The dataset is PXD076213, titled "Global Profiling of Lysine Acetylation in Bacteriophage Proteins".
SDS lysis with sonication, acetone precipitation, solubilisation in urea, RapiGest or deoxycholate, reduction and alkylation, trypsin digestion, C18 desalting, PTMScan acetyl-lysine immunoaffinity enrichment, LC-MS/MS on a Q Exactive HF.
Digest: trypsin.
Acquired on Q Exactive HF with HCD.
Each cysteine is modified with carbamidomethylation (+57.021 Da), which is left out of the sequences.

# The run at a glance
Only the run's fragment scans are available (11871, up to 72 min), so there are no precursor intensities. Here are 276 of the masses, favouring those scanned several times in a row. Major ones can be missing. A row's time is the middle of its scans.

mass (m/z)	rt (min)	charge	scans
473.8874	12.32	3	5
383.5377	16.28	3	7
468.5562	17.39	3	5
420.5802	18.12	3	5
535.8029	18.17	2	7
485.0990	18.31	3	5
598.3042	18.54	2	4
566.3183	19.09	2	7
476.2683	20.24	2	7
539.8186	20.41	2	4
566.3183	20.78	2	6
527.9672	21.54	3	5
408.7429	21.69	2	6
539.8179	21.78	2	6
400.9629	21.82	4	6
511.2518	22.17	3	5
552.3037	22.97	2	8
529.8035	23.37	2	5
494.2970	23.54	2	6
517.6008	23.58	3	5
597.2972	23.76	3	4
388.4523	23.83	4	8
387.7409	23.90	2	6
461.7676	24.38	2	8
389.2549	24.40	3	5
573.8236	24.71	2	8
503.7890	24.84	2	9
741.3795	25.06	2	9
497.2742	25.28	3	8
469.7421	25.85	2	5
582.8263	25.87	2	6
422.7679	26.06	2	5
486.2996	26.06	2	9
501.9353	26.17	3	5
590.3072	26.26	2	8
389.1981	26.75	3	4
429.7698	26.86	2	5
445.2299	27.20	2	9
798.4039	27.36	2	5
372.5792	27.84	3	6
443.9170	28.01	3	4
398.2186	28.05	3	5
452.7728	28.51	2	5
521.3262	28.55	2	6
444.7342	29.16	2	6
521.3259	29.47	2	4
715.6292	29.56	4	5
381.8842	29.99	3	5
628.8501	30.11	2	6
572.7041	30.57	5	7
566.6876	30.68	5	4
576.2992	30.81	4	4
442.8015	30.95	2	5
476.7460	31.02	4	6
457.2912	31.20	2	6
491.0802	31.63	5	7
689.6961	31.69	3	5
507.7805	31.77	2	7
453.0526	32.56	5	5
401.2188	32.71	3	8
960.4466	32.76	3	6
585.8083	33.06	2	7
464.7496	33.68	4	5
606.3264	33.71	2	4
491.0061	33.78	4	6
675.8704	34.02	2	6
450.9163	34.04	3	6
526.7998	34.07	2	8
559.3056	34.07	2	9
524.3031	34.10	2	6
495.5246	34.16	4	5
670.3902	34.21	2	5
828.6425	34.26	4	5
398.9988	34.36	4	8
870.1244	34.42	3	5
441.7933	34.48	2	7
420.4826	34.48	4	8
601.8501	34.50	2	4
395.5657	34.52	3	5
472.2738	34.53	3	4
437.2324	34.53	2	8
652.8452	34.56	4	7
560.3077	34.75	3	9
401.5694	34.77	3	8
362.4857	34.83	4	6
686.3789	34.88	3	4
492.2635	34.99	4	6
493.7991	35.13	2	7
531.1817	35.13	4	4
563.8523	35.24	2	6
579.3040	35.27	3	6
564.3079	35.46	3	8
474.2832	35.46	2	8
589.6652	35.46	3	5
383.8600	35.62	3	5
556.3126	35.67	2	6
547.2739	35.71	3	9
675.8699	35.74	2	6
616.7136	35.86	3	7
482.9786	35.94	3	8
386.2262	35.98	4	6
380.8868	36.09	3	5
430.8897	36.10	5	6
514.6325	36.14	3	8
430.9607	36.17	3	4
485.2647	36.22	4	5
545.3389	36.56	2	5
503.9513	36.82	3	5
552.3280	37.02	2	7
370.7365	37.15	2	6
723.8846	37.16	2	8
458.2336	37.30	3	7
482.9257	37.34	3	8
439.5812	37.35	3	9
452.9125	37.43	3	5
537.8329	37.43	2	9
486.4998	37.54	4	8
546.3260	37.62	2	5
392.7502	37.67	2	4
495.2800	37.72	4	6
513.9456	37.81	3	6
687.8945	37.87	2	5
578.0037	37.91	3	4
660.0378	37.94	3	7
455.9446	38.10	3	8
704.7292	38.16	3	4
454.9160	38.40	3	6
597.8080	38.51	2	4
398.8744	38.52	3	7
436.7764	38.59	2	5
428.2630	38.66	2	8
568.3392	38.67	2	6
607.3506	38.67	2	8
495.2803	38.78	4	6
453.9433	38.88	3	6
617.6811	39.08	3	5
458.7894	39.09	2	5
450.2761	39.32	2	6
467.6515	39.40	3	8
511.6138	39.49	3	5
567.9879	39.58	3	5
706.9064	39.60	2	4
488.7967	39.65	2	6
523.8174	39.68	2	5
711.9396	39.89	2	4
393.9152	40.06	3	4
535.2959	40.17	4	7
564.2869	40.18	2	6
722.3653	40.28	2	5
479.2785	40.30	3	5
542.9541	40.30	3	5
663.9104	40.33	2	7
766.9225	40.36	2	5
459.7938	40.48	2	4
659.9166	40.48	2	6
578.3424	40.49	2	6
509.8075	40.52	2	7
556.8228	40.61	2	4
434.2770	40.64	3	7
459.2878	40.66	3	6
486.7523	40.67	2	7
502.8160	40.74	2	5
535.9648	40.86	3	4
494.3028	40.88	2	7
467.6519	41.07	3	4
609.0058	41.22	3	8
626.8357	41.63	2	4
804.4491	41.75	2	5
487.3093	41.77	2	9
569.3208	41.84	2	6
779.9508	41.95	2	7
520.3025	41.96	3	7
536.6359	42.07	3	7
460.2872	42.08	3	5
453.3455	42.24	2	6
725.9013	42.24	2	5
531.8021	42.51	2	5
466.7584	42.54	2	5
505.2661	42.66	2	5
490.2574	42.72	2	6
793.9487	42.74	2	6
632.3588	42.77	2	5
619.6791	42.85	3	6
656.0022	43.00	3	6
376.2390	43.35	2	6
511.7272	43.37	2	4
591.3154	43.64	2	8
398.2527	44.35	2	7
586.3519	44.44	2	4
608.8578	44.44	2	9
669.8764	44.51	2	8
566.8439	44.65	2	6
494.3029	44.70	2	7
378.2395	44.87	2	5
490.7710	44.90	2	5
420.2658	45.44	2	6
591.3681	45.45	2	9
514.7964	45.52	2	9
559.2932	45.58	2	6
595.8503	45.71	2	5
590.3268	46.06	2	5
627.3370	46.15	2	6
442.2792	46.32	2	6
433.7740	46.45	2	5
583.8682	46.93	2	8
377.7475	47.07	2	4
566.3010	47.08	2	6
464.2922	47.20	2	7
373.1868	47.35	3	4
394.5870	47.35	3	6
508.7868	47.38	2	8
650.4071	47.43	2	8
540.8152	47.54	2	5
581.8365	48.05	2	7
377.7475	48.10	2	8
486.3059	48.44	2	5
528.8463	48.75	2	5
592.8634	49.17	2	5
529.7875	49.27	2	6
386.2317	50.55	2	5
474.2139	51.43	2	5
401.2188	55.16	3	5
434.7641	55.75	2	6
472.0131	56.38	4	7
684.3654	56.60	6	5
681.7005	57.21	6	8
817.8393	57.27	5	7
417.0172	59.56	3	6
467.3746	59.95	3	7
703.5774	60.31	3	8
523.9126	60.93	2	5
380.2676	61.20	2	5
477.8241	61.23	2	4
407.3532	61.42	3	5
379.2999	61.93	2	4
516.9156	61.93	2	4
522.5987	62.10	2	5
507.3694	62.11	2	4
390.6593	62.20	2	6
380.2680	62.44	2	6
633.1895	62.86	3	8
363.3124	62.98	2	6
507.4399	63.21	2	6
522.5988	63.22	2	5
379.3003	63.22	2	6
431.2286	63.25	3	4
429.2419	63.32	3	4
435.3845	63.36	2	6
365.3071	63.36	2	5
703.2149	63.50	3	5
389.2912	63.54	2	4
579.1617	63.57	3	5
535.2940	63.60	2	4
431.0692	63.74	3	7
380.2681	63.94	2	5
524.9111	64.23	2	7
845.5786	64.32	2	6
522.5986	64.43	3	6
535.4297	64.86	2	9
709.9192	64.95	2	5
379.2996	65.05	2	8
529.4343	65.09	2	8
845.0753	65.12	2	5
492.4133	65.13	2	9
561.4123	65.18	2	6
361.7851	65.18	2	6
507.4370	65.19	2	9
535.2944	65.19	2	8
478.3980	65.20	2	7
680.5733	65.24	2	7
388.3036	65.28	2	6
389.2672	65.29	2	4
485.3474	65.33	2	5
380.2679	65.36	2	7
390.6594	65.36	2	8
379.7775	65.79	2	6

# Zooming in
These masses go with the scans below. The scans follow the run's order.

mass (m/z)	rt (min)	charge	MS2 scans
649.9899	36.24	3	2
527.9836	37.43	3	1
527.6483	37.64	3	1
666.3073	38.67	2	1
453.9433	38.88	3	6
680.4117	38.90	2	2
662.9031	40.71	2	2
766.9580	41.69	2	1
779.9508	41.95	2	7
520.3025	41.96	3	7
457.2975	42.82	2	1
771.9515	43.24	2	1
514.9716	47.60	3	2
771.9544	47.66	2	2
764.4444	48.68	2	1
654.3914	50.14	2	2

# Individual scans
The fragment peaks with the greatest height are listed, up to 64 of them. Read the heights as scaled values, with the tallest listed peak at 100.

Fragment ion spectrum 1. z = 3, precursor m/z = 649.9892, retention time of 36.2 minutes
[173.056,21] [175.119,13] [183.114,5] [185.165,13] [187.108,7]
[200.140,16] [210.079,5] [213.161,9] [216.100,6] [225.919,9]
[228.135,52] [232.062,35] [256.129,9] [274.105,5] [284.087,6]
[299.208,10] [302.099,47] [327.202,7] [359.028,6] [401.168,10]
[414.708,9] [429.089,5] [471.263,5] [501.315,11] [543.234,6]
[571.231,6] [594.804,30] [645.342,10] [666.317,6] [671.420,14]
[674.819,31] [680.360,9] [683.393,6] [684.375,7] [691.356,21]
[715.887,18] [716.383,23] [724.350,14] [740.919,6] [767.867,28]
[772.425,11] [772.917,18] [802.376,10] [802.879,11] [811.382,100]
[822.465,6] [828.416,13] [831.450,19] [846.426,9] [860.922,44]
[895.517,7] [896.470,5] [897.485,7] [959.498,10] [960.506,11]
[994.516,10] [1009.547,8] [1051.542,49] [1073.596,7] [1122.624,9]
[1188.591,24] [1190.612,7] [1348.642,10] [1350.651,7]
Fragment assignments:
  175.119 y1
  501.315 y4
  671.420 y6
  831.450 y7
  994.516 y8
  1051.542 y9
  1188.591 y10
  594.804 y10++
  1348.642 y11
  674.819 y11++
  724.350 y12++
  767.867 y13++
  811.382 y14++
  860.922 y15++
  228.135 b3
  327.202 b4
  802.376 y14-H2O++
  802.879 y14-NH3++
  200.140 a3
  299.208 a4
  185.165 int IV-CO
  187.108 int VS
  213.161 int IV
Candidate peptides:
#1 GGIVSSVCHGYCGLLNVR (99%)

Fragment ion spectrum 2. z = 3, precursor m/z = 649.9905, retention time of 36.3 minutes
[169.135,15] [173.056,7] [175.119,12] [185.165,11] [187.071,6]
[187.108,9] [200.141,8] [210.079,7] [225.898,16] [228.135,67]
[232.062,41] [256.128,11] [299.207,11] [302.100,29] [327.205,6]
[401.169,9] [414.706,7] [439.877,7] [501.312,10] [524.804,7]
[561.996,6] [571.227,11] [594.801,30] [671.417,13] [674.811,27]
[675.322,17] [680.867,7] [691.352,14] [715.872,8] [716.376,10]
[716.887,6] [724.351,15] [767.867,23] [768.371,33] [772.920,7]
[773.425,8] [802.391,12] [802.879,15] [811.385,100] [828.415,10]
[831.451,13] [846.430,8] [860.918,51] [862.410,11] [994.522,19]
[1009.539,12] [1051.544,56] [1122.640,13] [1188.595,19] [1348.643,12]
Same precursor as scan 1 and at about the same time. The peaks in common include that scan's y10, y10++, y11, y11++, y12++, y13++, y14++ and y15++.
Fragment assignments:
  175.119 y1
  501.312 y4
  671.417 y6
  831.451 y7
  994.522 y8
  1051.544 y9
  1188.595 y10
  594.801 y10++
  1348.643 y11
  674.811 y11++
  724.351 y12++
  767.867 y13++
  811.385 y14++
  860.918 y15++
  228.135 b3
  327.205 b4
  802.879 y14-NH3++
  200.141 a3
  299.207 a4
  187.108 int VS
  768.371 y13++ M+1
Candidate peptides:
#1 GGIVSSVCHGYCGLLNVR (99%)

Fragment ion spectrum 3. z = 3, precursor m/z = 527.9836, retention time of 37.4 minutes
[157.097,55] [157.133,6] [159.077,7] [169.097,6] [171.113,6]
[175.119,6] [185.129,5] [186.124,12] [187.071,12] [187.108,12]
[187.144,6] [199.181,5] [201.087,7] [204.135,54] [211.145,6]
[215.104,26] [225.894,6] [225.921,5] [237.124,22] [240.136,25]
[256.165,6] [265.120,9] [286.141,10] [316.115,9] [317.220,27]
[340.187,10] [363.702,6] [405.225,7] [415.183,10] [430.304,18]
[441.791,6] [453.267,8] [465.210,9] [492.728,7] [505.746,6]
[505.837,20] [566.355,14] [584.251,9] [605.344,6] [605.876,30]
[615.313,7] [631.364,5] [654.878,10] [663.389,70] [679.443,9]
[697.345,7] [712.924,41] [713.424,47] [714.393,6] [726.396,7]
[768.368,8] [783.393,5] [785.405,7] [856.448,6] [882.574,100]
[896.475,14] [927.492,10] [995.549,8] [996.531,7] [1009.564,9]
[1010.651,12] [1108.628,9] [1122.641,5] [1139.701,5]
Fragment assignments:
  204.135 y2
  317.220 y3
  430.304 y4
  882.574 y8
  441.791 y8++
  505.837 y9++
  1139.701 y10
  605.876 y11++
  663.389 y12++
  712.924 y13++
  157.097 b2
  256.165 b3
  186.124 y2-H2O
  187.108 y2-NH3
  654.878 y12-NH3++
  159.077 int DA-CO
  171.113 int LG
  187.071 int DA
  201.087 int AE
  215.104 int VD
  286.141 int VDA
  316.115 int DAE
  340.187 int PEL
  415.183 int VDAE
  566.355 int PELIL
  679.443 int PELILL
  713.424 y13++ M+1
Candidate peptides:
#1 GVVDAEKPELILLGK isolated at M+1 (99%)

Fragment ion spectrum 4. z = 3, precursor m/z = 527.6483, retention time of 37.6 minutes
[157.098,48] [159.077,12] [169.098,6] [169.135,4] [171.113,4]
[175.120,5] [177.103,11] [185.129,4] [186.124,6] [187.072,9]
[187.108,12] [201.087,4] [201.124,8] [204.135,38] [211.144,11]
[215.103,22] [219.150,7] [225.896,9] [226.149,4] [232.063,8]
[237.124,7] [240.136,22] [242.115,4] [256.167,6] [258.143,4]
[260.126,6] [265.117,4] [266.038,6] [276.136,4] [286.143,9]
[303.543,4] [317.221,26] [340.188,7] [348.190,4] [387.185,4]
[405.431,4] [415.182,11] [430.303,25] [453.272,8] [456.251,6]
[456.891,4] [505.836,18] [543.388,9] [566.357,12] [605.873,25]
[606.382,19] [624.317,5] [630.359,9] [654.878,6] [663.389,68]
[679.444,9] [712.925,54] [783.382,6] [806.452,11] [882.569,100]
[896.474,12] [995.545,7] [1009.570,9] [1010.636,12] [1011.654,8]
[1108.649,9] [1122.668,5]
Fragment assignments:
  204.135 y2
  317.221 y3
  430.303 y4
  543.388 y5
  882.569 y8
  505.836 y9++
  605.873 y11++
  663.389 y12++
  712.925 y13++
  157.098 b2
  256.167 b3
  186.124 y2-H2O
  187.108 y2-NH3
  654.878 y12-NH3++
  159.077 int DA-CO
  171.113 int LG
  187.072 int DA
  201.087 int AE
  215.103 int VD
  240.136 int EK-H2O
  258.143 int EK
  286.143 int VDA
  340.188 int PEL
  415.182 int VDAE
  453.272 int PELI
  566.357 int PELIL
  679.444 int PELILL
Candidate peptides:
#1 GVVDAEKPELILLGK (99%)

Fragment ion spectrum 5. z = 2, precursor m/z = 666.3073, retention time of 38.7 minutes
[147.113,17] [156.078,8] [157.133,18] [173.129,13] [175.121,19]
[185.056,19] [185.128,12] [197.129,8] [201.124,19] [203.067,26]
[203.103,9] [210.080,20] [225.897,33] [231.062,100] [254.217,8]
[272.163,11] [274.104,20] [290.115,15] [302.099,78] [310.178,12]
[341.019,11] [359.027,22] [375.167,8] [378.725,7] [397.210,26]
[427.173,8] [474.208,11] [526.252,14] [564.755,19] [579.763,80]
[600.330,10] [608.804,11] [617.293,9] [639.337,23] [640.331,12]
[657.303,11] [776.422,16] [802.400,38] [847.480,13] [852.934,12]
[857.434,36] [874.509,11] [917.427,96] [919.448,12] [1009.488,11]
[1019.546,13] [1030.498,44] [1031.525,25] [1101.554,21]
Fragment assignments:
  147.113 y1
  310.178 y2
  397.210 y3
  526.252 y4
  639.337 y5
  802.400 y6
  917.427 y7
  1101.554 y9
  231.062 b2
  302.099 b3
  203.067 a2
  274.104 a3
  657.303 precursor-H2O++
  157.133 int AL-CO
  185.128 int AL
Candidate peptides:
#1 DDALDYLESYK (99%)

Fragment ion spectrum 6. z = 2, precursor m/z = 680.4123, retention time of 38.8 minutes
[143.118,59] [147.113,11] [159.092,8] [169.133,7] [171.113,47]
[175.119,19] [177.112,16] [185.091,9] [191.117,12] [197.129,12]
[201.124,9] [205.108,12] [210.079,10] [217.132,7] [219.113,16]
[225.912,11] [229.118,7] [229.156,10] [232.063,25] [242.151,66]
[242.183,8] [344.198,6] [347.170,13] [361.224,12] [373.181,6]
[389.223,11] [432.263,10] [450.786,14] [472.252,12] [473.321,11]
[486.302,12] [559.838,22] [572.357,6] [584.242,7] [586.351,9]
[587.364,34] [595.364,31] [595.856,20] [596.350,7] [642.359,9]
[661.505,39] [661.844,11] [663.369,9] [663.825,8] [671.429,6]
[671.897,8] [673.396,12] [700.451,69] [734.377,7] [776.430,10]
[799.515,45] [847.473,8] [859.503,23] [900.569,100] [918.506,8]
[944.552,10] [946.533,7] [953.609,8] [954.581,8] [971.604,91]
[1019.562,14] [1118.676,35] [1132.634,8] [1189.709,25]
Fragment assignments:
  175.119 y1
  473.321 y4
  587.364 y5
  700.451 y6
  799.515 y7
  900.569 y8
  450.786 y8++
  971.604 y9
  486.302 y9++
  1118.676 y10
  559.838 y10++
  1189.709 y11
  595.364 y11++
  171.113 b2
  242.151 b3
  389.223 b4
  954.581 y9-NH3
  586.351 y11-H2O++
  642.359 b7-H2O
  143.118 a2
  361.224 a4
  671.897 precursor-NH3++
  191.117 int AF-CO
  201.124 int TV
  219.113 int AF
Candidate peptides:
#1 GIAFATVINGLKR (99%)

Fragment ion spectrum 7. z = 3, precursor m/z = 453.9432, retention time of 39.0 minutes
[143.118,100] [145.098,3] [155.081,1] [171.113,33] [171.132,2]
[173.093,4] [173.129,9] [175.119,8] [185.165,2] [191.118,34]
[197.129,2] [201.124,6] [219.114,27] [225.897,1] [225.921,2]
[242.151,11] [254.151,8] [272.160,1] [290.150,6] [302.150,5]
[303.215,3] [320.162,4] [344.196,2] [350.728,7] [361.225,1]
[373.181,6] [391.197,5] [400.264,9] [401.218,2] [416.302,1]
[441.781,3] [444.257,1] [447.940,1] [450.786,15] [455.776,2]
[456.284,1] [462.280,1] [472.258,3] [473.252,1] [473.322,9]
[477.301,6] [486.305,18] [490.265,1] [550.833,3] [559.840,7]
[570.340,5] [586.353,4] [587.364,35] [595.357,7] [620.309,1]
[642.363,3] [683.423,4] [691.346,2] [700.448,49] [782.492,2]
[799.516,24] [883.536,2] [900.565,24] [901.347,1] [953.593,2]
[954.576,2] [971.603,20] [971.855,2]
Same neutral mass as scan 6, in a different charge state and at about the same time. The peaks in common include scan 6's y6, y7, y8, y8++, y9, y9++, y10++ and y11++.
Fragment assignments:
  175.119 y1
  303.215 y2
  416.302 y3
  473.322 y4
  587.364 y5
  700.448 y6
  350.728 y6++
  799.516 y7
  400.264 y7++
  900.565 y8
  450.786 y8++
  971.603 y9
  486.305 y9++
  559.840 y10++
  595.357 y11++
  171.113 b2
  242.151 b3
  570.340 y5-NH3
  683.423 y6-NH3
  782.492 y7-NH3
  883.536 y8-NH3
  441.781 y8-H2O++
  953.593 y9-H2O
  954.576 y9-NH3
  477.301 y9-H2O++
  550.833 y10-H2O++
  586.353 y11-H2O++
  642.363 b7-H2O
  143.118 a2
  447.940 precursor-H2O+++
  145.098 int AT-CO
  155.081 int AT-H2O
  173.093 int AT
  173.129 int TV-CO
  191.118 int AF-CO
  201.124 int TV
  219.114 int AF
  254.151 int ATV-H2O
  272.160 int ATV
  290.150 int AFA
  302.150 int FAT-H2O
  320.162 int FAT
  391.197 int AFAT
Candidate peptides:
#1 GIAFATVINGLKR (99%)

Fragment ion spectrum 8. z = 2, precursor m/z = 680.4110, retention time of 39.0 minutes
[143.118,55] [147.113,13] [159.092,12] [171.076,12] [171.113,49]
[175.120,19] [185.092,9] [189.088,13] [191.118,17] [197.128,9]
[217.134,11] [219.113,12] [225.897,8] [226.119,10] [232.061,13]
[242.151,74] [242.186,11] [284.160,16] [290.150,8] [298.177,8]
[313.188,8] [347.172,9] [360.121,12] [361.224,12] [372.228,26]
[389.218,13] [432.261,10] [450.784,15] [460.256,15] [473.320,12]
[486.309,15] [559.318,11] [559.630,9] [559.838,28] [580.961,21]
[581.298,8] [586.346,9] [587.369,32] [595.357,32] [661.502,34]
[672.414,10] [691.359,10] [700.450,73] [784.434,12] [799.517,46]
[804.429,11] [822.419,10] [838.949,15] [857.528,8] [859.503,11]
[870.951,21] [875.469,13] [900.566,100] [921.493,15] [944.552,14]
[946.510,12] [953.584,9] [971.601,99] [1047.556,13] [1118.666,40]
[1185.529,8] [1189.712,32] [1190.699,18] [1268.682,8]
The same neutral mass as scan 7, in a different charge state and at about the same time. The peaks in common include scan 7's y6, y7, y8, y8++, y9, y9++, y10++ and y11++.
Fragment assignments:
  175.120 y1
  473.320 y4
  587.369 y5
  700.450 y6
  799.517 y7
  900.566 y8
  450.784 y8++
  971.601 y9
  486.309 y9++
  1118.666 y10
  559.838 y10++
  1189.712 y11
  595.357 y11++
  171.113 b2
  242.151 b3
  389.218 b4
  460.256 b5
  953.584 y9-H2O
  586.346 y11-H2O++
  143.118 a2
  361.224 a4
  432.261 a5
  191.118 int AF-CO
  219.113 int AF
  242.186 int LK
  290.150 int AFA
Candidate peptides:
#1 GIAFATVINGLKR (99%)

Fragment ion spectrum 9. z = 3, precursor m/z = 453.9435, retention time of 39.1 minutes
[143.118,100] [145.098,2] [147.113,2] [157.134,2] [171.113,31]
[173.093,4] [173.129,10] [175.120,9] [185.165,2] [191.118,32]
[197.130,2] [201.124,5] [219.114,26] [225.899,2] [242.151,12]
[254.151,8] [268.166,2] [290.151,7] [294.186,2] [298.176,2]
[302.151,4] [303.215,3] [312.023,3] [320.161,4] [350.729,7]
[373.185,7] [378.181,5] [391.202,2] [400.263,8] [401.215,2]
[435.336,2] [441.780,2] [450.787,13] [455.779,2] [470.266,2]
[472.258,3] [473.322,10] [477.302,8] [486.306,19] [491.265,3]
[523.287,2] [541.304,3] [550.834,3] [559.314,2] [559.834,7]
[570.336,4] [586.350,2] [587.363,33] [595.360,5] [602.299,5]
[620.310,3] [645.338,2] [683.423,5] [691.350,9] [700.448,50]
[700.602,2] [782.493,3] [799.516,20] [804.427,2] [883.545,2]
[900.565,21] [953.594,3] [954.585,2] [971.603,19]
Same precursor as scan 7 and at about the same time. The peaks in common include scan 7's y6++, y7, y7++, y8, y8++, y9, y9++ and y11++.
Fragment assignments:
  175.120 y1
  303.215 y2
  473.322 y4
  587.363 y5
  294.186 y5++
  700.448 y6
  350.729 y6++
  799.516 y7
  400.263 y7++
  900.565 y8
  450.787 y8++
  971.603 y9
  486.306 y9++
  595.360 y11++
  171.113 b2
  242.151 b3
  570.336 y5-NH3
  683.423 y6-NH3
  782.493 y7-NH3
  883.545 y8-NH3
  441.780 y8-H2O++
  953.594 y9-H2O
  954.585 y9-NH3
  477.302 y9-H2O++
  550.834 y10-H2O++
  586.350 y11-H2O++
  143.118 a2
  145.098 int AT-CO
  173.093 int AT
  173.129 int TV-CO
  191.118 int AF-CO
  201.124 int TV
  219.114 int AF
  290.151 int AFA
  302.151 int FAT-H2O
  320.161 int FAT
  391.202 int AFAT
Candidate peptides:
#1 GIAFATVINGLKR (99%)

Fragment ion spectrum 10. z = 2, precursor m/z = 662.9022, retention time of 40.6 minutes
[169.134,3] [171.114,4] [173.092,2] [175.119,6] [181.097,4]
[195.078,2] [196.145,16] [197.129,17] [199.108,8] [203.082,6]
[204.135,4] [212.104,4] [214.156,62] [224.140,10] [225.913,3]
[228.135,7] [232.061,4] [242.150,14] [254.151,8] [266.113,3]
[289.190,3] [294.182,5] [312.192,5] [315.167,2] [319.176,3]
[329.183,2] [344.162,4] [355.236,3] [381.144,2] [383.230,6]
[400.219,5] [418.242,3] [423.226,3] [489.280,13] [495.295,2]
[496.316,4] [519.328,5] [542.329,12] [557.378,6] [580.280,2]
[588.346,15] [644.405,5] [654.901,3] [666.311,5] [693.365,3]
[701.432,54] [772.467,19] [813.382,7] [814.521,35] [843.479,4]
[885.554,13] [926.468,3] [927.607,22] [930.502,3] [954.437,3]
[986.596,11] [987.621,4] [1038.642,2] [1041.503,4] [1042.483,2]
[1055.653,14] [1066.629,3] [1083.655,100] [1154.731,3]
Fragment assignments:
  175.119 y1
  319.176 y3
  418.242 y4
  489.280 y5
  588.346 y6
  701.432 y7
  772.467 y8
  885.554 y9
  986.596 y10
  1083.655 y11
  542.329 y11++
  242.150 b2
  1066.629 y11-NH3
  224.140 b2-H2O
  423.226 b4-NH3
  214.156 a2
  171.114 int VA
  181.097 int PT-H2O
  199.108 int PT
  228.135 int AVG
  294.182 int IPT-H2O
  312.192 int IPT
  315.167 int AVGS
  355.236 int ALVA
  383.230 int PTLA
  496.316 int PTLAL
Candidate peptides:
#1 QIPTLALVAVGSR (99%)

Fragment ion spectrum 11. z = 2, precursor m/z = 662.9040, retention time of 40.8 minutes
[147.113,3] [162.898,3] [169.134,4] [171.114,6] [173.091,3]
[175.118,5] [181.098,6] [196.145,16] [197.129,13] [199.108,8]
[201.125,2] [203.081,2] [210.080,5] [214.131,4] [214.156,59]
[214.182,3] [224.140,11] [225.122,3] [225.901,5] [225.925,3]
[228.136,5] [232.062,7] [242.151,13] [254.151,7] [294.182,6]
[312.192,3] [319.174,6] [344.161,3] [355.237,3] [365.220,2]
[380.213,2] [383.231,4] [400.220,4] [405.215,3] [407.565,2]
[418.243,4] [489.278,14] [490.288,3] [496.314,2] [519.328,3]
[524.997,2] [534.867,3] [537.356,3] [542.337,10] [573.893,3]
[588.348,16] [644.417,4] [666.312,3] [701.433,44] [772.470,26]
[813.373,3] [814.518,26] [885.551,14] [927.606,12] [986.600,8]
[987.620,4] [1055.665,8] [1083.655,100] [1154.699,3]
Same precursor as scan 10 and at about the same time. Shared peaks include that scan's y5, y6, y7, y8, y9, y10, y11 and y11++.
Fragment assignments:
  175.118 y1
  319.174 y3
  418.243 y4
  489.278 y5
  588.348 y6
  701.433 y7
  772.470 y8
  885.551 y9
  986.600 y10
  1083.655 y11
  542.337 y11++
  242.151 b2
  224.140 b2-H2O
  225.122 b2-NH3
  214.156 a2
  171.114 int VA
  181.098 int PT-H2O
  199.108 int PT
  228.136 int AVG
  294.182 int IPT-H2O
  312.192 int IPT
  355.237 int ALVA
  383.231 int PTLA
  496.314 int PTLAL
Candidate peptides:
#1 QIPTLALVAVGSR (99%)

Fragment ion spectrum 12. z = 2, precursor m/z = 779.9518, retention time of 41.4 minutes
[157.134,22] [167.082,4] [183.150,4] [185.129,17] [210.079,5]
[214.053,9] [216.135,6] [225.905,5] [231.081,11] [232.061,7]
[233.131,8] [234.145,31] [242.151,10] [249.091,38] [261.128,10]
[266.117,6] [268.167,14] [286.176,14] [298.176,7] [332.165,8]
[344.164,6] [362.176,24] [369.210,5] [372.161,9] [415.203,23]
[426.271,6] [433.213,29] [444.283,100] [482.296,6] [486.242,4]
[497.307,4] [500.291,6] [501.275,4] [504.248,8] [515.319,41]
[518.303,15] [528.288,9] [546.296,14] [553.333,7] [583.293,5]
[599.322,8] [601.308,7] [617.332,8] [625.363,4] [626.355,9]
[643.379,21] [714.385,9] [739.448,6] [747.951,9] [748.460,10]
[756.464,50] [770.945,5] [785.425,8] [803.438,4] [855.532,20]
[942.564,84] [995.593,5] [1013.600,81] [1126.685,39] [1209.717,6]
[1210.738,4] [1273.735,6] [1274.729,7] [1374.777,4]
Fragment assignments:
  234.145 y2
  444.283 y4
  515.319 y5
  643.379 y6
  756.464 y7
  855.532 y8
  942.564 y9
  1013.600 y10
  1126.685 y11
  1374.777 y13
  185.129 b2
  286.176 b3
  433.213 b4
  546.296 b5
  617.332 b6
  803.438 b8
  216.135 y2-H2O
  426.271 y4-H2O
  497.307 y5-H2O
  625.363 y6-H2O
  626.355 y6-NH3
  995.593 y10-H2O
  1209.717 y12-CH4SO
  268.167 b3-H2O
  415.203 b4-H2O
  482.296 b5-CH4SO
  528.288 b5-H2O
  553.333 b6-CH4SO
  599.322 b6-H2O
  785.425 b8-H2O
  157.134 a2
  518.303 a5
  747.951 precursor-CH4SO++
  770.945 precursor-H2O++
  231.081 int TM(+15.99)-H2O
  233.131 int M(+15.99)L-CO
  242.151 int LQ
  249.091 int TM(+15.99)
  261.128 int M(+15.99)L
  298.176 int PIS
  332.165 int M(+15.99)LA
  344.164 int LTM(+15.99)-H2O
  362.176 int LTM(+15.99)
Candidate peptides:
#1 ALTM(+15.99)LASVLQAPISK (99%)

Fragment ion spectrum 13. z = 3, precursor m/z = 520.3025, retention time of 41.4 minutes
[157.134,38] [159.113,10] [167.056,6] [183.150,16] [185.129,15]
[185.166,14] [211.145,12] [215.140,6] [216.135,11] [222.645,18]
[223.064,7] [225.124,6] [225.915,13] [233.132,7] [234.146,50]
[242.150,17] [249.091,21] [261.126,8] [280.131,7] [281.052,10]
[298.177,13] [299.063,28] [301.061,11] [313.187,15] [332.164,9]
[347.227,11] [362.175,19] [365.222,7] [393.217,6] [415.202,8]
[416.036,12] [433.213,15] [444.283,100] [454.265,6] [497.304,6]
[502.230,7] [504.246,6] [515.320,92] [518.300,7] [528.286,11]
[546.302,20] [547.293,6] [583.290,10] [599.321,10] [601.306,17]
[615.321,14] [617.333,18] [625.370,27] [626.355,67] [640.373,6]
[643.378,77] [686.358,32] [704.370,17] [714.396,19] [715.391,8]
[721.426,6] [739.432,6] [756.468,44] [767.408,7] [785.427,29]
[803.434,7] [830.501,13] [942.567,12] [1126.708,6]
Same neutral mass as scan 12, in a different charge state and at about the same time. Recurring here: that scan's b6, b8, y2, y4, y5, y6, y7 and y9.
Fragment assignments:
  234.146 y2
  347.227 y3
  444.283 y4
  222.645 y4++
  515.320 y5
  643.378 y6
  756.468 y7
  942.567 y9
  185.129 b2
  433.213 b4
  546.302 b5
  617.333 b6
  704.370 b7
  803.434 b8
  216.135 y2-H2O
  497.304 y5-H2O
  625.370 y6-H2O
  626.355 y6-NH3
  313.187 y6-H2O++
  739.432 y7-NH3
  415.202 b4-H2O
  528.286 b5-H2O
  599.321 b6-H2O
  686.358 b7-H2O
  785.427 b8-H2O
  157.134 a2
  518.300 a5
  183.150 int PI-CO
  211.145 int PI
  215.140 int LT
  233.132 int M(+15.99)L-CO
  242.150 int LQ
  249.091 int TM(+15.99)
  261.126 int M(+15.99)L
  298.177 int PIS
  332.164 int M(+15.99)LA
  362.175 int LTM(+15.99)
Candidate peptides:
#1 ALTM(+15.99)LASVLQAPISK (99%)

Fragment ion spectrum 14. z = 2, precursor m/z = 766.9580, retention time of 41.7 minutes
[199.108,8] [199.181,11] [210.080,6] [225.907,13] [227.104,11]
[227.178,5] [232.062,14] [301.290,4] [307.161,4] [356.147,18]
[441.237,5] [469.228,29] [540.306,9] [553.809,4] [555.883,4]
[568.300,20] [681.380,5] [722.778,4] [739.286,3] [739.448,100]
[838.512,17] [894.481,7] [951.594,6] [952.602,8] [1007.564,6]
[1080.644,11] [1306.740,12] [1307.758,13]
Fragment assignments:
  739.448 y7
  838.512 y8
  951.594 y9
  1080.644 y10
  1306.740 y12
  227.178 b2
  199.181 a2
  199.108 int TP
  227.104 int PE
  356.147 int PEE
  469.228 int IPEE
  568.300 int PEELV
Candidate peptides:
#1 IIPEELVPVTPIGR (90%)

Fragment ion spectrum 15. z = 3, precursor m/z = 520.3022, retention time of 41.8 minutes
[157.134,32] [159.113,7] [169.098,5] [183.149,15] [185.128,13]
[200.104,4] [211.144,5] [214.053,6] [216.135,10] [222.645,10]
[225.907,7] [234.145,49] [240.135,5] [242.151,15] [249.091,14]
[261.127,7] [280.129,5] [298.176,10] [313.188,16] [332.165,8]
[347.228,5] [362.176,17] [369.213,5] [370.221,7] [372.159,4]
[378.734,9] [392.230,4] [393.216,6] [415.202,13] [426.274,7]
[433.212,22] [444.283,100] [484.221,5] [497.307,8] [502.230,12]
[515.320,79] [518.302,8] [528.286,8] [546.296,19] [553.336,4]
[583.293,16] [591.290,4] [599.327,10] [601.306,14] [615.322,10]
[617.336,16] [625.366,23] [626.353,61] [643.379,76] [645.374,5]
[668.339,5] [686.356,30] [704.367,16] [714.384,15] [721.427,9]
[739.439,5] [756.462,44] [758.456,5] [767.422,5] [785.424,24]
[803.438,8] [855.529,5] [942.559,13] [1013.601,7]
The same precursor as scan 13 and at about the same time. Shared peaks include scan 13's y2, y3, y4, y4++, y5, y6, y7 and y9.
Fragment assignments:
  234.145 y2
  347.228 y3
  444.283 y4
  222.645 y4++
  515.320 y5
  643.379 y6
  756.462 y7
  378.734 y7++
  855.529 y8
  942.559 y9
  1013.601 y10
  185.128 b2
  433.212 b4
  546.296 b5
  617.336 b6
  704.367 b7
  803.438 b8
  216.135 y2-H2O
  426.274 y4-H2O
  497.307 y5-H2O
  625.366 y6-H2O
  626.353 y6-NH3
  313.188 y6-H2O++
  739.439 y7-NH3
  370.221 y7-NH3++
  369.213 b4-CH4SO
  415.202 b4-H2O
  528.286 b5-H2O
  553.336 b6-CH4SO
  599.327 b6-H2O
  686.356 b7-H2O
  785.424 b8-H2O
  157.134 a2
  518.302 a5
  169.098 int AP
  183.149 int PI-CO
  200.104 int QA
  211.144 int PI
  242.151 int LQ
  249.091 int TM(+15.99)
  261.127 int M(+15.99)L
  298.176 int PIS
  332.165 int M(+15.99)LA
  362.176 int LTM(+15.99)
Candidate peptides:
#1 ALTM(+15.99)LASVLQAPISK (99%)

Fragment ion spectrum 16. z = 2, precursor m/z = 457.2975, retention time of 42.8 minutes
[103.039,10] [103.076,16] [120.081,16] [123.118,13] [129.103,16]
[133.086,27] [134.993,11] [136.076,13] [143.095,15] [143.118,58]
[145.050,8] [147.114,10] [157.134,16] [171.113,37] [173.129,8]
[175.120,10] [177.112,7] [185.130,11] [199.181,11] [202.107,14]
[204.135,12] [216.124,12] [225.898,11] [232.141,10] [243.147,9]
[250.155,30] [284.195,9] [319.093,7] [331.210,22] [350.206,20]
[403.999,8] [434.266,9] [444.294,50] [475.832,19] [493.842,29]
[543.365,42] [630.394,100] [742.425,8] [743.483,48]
Fragment assignments:
  175.120 y1
  232.141 y2
  331.210 y3
  444.294 y4
  543.365 y5
  630.394 y6
  743.483 y7
  171.113 b2
  284.195 b3
  143.118 a2
Candidate peptides:
#1 GLLSVLVGR (99%)

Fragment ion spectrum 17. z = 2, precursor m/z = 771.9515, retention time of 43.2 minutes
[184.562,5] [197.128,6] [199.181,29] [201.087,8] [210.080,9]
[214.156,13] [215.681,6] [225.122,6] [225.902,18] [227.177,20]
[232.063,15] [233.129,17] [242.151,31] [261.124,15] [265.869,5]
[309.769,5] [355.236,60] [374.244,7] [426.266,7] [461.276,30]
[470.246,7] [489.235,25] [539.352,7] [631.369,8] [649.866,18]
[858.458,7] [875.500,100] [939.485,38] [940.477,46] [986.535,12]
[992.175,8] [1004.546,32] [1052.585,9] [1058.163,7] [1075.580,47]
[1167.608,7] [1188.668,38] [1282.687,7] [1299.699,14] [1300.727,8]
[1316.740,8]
Fragment assignments:
  374.244 y3
  461.276 y4
  631.369 y6
  875.500 y8
  1004.546 y9
  1075.580 y10
  1188.668 y11
  1316.740 y12
  227.177 b2
  355.236 b3
  539.352 b5
  858.458 y8-NH3
  986.535 y9-H2O
  1299.699 y12-NH3
  649.866 y12-H2O++
  199.181 a2
  201.087 int AE
  214.156 int LQ-CO
  242.151 int LQ
Candidate peptides:
#1 ILQLAEPFGISVQK (99%)

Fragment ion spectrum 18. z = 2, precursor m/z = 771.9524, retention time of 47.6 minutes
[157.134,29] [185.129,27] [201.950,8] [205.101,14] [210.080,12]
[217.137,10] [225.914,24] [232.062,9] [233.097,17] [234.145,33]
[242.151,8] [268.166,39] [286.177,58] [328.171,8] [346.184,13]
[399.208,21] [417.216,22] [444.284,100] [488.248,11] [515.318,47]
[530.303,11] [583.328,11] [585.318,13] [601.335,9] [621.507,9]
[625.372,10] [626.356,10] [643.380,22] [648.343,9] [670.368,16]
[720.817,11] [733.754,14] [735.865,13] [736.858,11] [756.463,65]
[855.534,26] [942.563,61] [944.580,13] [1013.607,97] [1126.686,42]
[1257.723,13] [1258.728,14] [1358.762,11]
Compared with scan 15, this peptide measures about 15.99 Da lighter. The peaks in common include that scan's y2, y4, y5, y6, y7, y8, y9 and y10. Moved by the same mass: that scan's b4 to 417.216, b5 to 530.303, b6 to 601.335.
Fragment assignments:
  234.145 y2
  444.284 y4
  515.318 y5
  643.380 y6
  756.463 y7
  855.534 y8
  942.563 y9
  1013.607 y10
  1126.686 y11
  1257.723 y12
  1358.762 y13
  185.129 b2
  286.177 b3
  417.216 b4
  530.303 b5
  601.335 b6
  625.372 y6-H2O
  626.356 y6-NH3
  268.166 b3-H2O
  399.208 b4-H2O
  583.328 b6-H2O
  670.368 b7-H2O
  157.134 a2
  205.101 int TM-CO
  233.097 int TM
  242.151 int LQ
  1258.728 y12 M+1
Candidate peptides:
#1 ALTMLASVLQAPISK (99%)

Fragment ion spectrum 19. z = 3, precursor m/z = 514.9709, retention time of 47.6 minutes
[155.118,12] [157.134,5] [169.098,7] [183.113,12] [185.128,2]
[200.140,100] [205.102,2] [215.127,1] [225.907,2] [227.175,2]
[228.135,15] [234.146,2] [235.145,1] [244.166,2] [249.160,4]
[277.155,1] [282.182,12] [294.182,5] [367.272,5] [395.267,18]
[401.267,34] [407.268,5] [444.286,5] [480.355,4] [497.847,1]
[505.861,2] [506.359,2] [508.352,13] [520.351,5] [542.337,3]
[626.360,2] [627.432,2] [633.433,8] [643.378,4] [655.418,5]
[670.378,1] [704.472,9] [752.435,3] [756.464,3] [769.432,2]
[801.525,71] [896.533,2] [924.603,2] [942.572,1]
The same neutral mass as scan 18, in a different charge state and at about the same time. The peaks in common include that scan's b2, y2, y4, y6, y7 and y9.
Fragment assignments:
  234.146 y2
  444.286 y4
  643.378 y6
  756.464 y7
  942.572 y9
  185.128 b2
  249.160 y5-H2O++
  626.360 y6-NH3
  769.432 b8-H2O
  157.134 a2
Candidate peptides:
#1 ALTMLASVLQAPISK (90%)
Probable co-eluting peptide: NIPALLLFK (2+), giving b2 228.135, y2 294.182, y3 407.268, y4 520.351, y5 633.433, y6 704.472, y7 801.525

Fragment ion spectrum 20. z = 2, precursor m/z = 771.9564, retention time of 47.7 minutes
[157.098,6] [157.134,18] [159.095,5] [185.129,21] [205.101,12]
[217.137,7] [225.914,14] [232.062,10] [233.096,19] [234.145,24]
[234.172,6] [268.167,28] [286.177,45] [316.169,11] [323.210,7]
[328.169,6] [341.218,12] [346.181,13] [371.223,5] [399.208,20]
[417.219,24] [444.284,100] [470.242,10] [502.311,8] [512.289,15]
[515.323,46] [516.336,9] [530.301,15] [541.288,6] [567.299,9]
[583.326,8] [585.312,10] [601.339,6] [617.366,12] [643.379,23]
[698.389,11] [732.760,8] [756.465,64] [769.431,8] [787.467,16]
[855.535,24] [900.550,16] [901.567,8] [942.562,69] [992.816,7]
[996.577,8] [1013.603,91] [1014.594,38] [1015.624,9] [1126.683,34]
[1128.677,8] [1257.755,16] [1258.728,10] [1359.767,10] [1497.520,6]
The same neutral mass as scan 19, at another charge and at about the same time. Recurring here: scan 19's b2, y2, y4, y6, y7 and y9.
Fragment assignments:
  234.145 y2
  444.284 y4
  515.323 y5
  643.379 y6
  756.465 y7
  855.535 y8
  942.562 y9
  1013.603 y10
  1126.683 y11
  185.129 b2
  286.177 b3
  417.219 b4
  530.301 b5
  601.339 b6
  996.577 y10-NH3
  268.167 b3-H2O
  399.208 b4-H2O
  512.289 b5-H2O
  583.326 b6-H2O
  769.431 b8-H2O
  157.134 a2
  502.311 a5
  205.101 int TM-CO
  233.096 int TM
  316.169 int MLA
  328.169 int LTM-H2O
  341.218 int VLQ
  346.181 int LTM
Candidate peptides:
#1 ALTMLASVLQAPISK (99%)

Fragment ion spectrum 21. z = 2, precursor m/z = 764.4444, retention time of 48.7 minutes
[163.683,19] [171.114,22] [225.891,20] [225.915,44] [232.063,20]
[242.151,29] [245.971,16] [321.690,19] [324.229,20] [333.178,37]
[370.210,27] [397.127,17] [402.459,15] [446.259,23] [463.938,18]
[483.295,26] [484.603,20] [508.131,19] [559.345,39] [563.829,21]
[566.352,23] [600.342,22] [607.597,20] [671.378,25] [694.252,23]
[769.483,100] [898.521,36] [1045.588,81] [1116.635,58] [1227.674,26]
Fragment assignments:
  333.178 y3
  446.259 y4
  559.345 y5
  769.483 y7
  898.521 y8
  1045.588 y9
  1116.635 y10
  171.114 b2
  483.295 b5
  1227.674 y11-NH3
  242.151 int LQ
  324.229 int PIL
  370.210 int GLQA
  566.352 int PILIE
Candidate peptides:
#1 LGLQAFEPILIEGK (99%)

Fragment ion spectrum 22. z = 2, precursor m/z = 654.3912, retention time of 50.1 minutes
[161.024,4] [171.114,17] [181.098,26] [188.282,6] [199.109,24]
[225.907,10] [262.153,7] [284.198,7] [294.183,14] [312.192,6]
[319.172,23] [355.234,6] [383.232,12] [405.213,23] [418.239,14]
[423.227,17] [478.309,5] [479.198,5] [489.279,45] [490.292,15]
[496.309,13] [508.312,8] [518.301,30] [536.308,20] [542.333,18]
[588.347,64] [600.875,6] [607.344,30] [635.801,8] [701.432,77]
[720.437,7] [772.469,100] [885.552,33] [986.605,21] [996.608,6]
Compared with scan 10, this peptide measures about 17.02 Da lighter. Shared peaks include scan 10's y4, y5, y6, y7, y8, y9, y10 and y11++.
Fragment assignments:
  262.153 y2
  319.172 y3
  418.239 y4
  489.279 y5
  588.347 y6
  701.432 y7
  772.469 y8
  885.552 y9
  986.605 y10
  542.333 y11++
  423.227 b4
  536.308 b5
  607.344 b6
  720.437 b7
  405.213 b4-H2O
  518.301 b5-H2O
  294.183 a3
  508.312 a5
  171.114 int VA
  181.098 int PT-H2O
  199.109 int PT
  284.198 int ALV
  312.192 int IPT
  355.234 int ALVA
  383.232 int PTLA
Candidate peptides:
#1 (-17.03)-QIPTLALVAVGSR (99%)

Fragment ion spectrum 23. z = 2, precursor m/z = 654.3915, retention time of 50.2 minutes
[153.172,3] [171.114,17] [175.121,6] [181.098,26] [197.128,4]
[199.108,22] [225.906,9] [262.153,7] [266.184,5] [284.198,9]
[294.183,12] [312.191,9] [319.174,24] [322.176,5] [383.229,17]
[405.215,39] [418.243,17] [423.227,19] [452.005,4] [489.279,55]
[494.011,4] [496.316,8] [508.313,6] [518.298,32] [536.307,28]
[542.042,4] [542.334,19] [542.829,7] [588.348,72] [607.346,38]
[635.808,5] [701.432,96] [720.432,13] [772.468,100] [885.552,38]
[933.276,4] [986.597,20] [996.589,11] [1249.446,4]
The same precursor as scan 22 and at about the same time. Recurring here: scan 22's y4, y5, y6, y7, y8, y9, y10 and y11++.
Fragment assignments:
  175.121 y1
  262.153 y2
  319.174 y3
  418.243 y4
  489.279 y5
  588.348 y6
  701.432 y7
  772.468 y8
  885.552 y9
  986.597 y10
  542.334 y11++
  322.176 b3
  423.227 b4
  536.307 b5
  607.346 b6
  720.432 b7
  405.215 b4-H2O
  518.298 b5-H2O
  197.128 a2
  294.183 a3
  508.313 a5
  171.114 int VA
  181.098 int PT-H2O
  199.108 int PT
  284.198 int ALV
  312.191 int IPT
  383.229 int PTLA
  496.316 int PTLAL
Candidate peptides:
#1 (-17.03)-QIPTLALVAVGSR (99%)

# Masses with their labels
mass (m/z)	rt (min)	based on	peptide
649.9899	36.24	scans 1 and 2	GGIVSSVCHGYCGLLNVR
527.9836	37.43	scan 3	GVVDAEKPELILLGK isolated at M+1
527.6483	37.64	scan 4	GVVDAEKPELILLGK
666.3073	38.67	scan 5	DDALDYLESYK
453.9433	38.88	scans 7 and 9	GIAFATVINGLKR
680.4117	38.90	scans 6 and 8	GIAFATVINGLKR
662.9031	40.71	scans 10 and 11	QIPTLALVAVGSR
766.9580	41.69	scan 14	IIPEELVPVTPIGR
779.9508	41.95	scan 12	ALTM(+15.99)LASVLQAPISK
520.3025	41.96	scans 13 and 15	ALTM(+15.99)LASVLQAPISK
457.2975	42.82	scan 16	GLLSVLVGR
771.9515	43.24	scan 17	ILQLAEPFGISVQK
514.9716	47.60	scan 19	ALTMLASVLQAPISK
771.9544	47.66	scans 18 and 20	ALTMLASVLQAPISK
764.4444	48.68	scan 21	LGLQAFEPILIEGK
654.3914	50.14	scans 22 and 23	(-17.03)-QIPTLALVAVGSR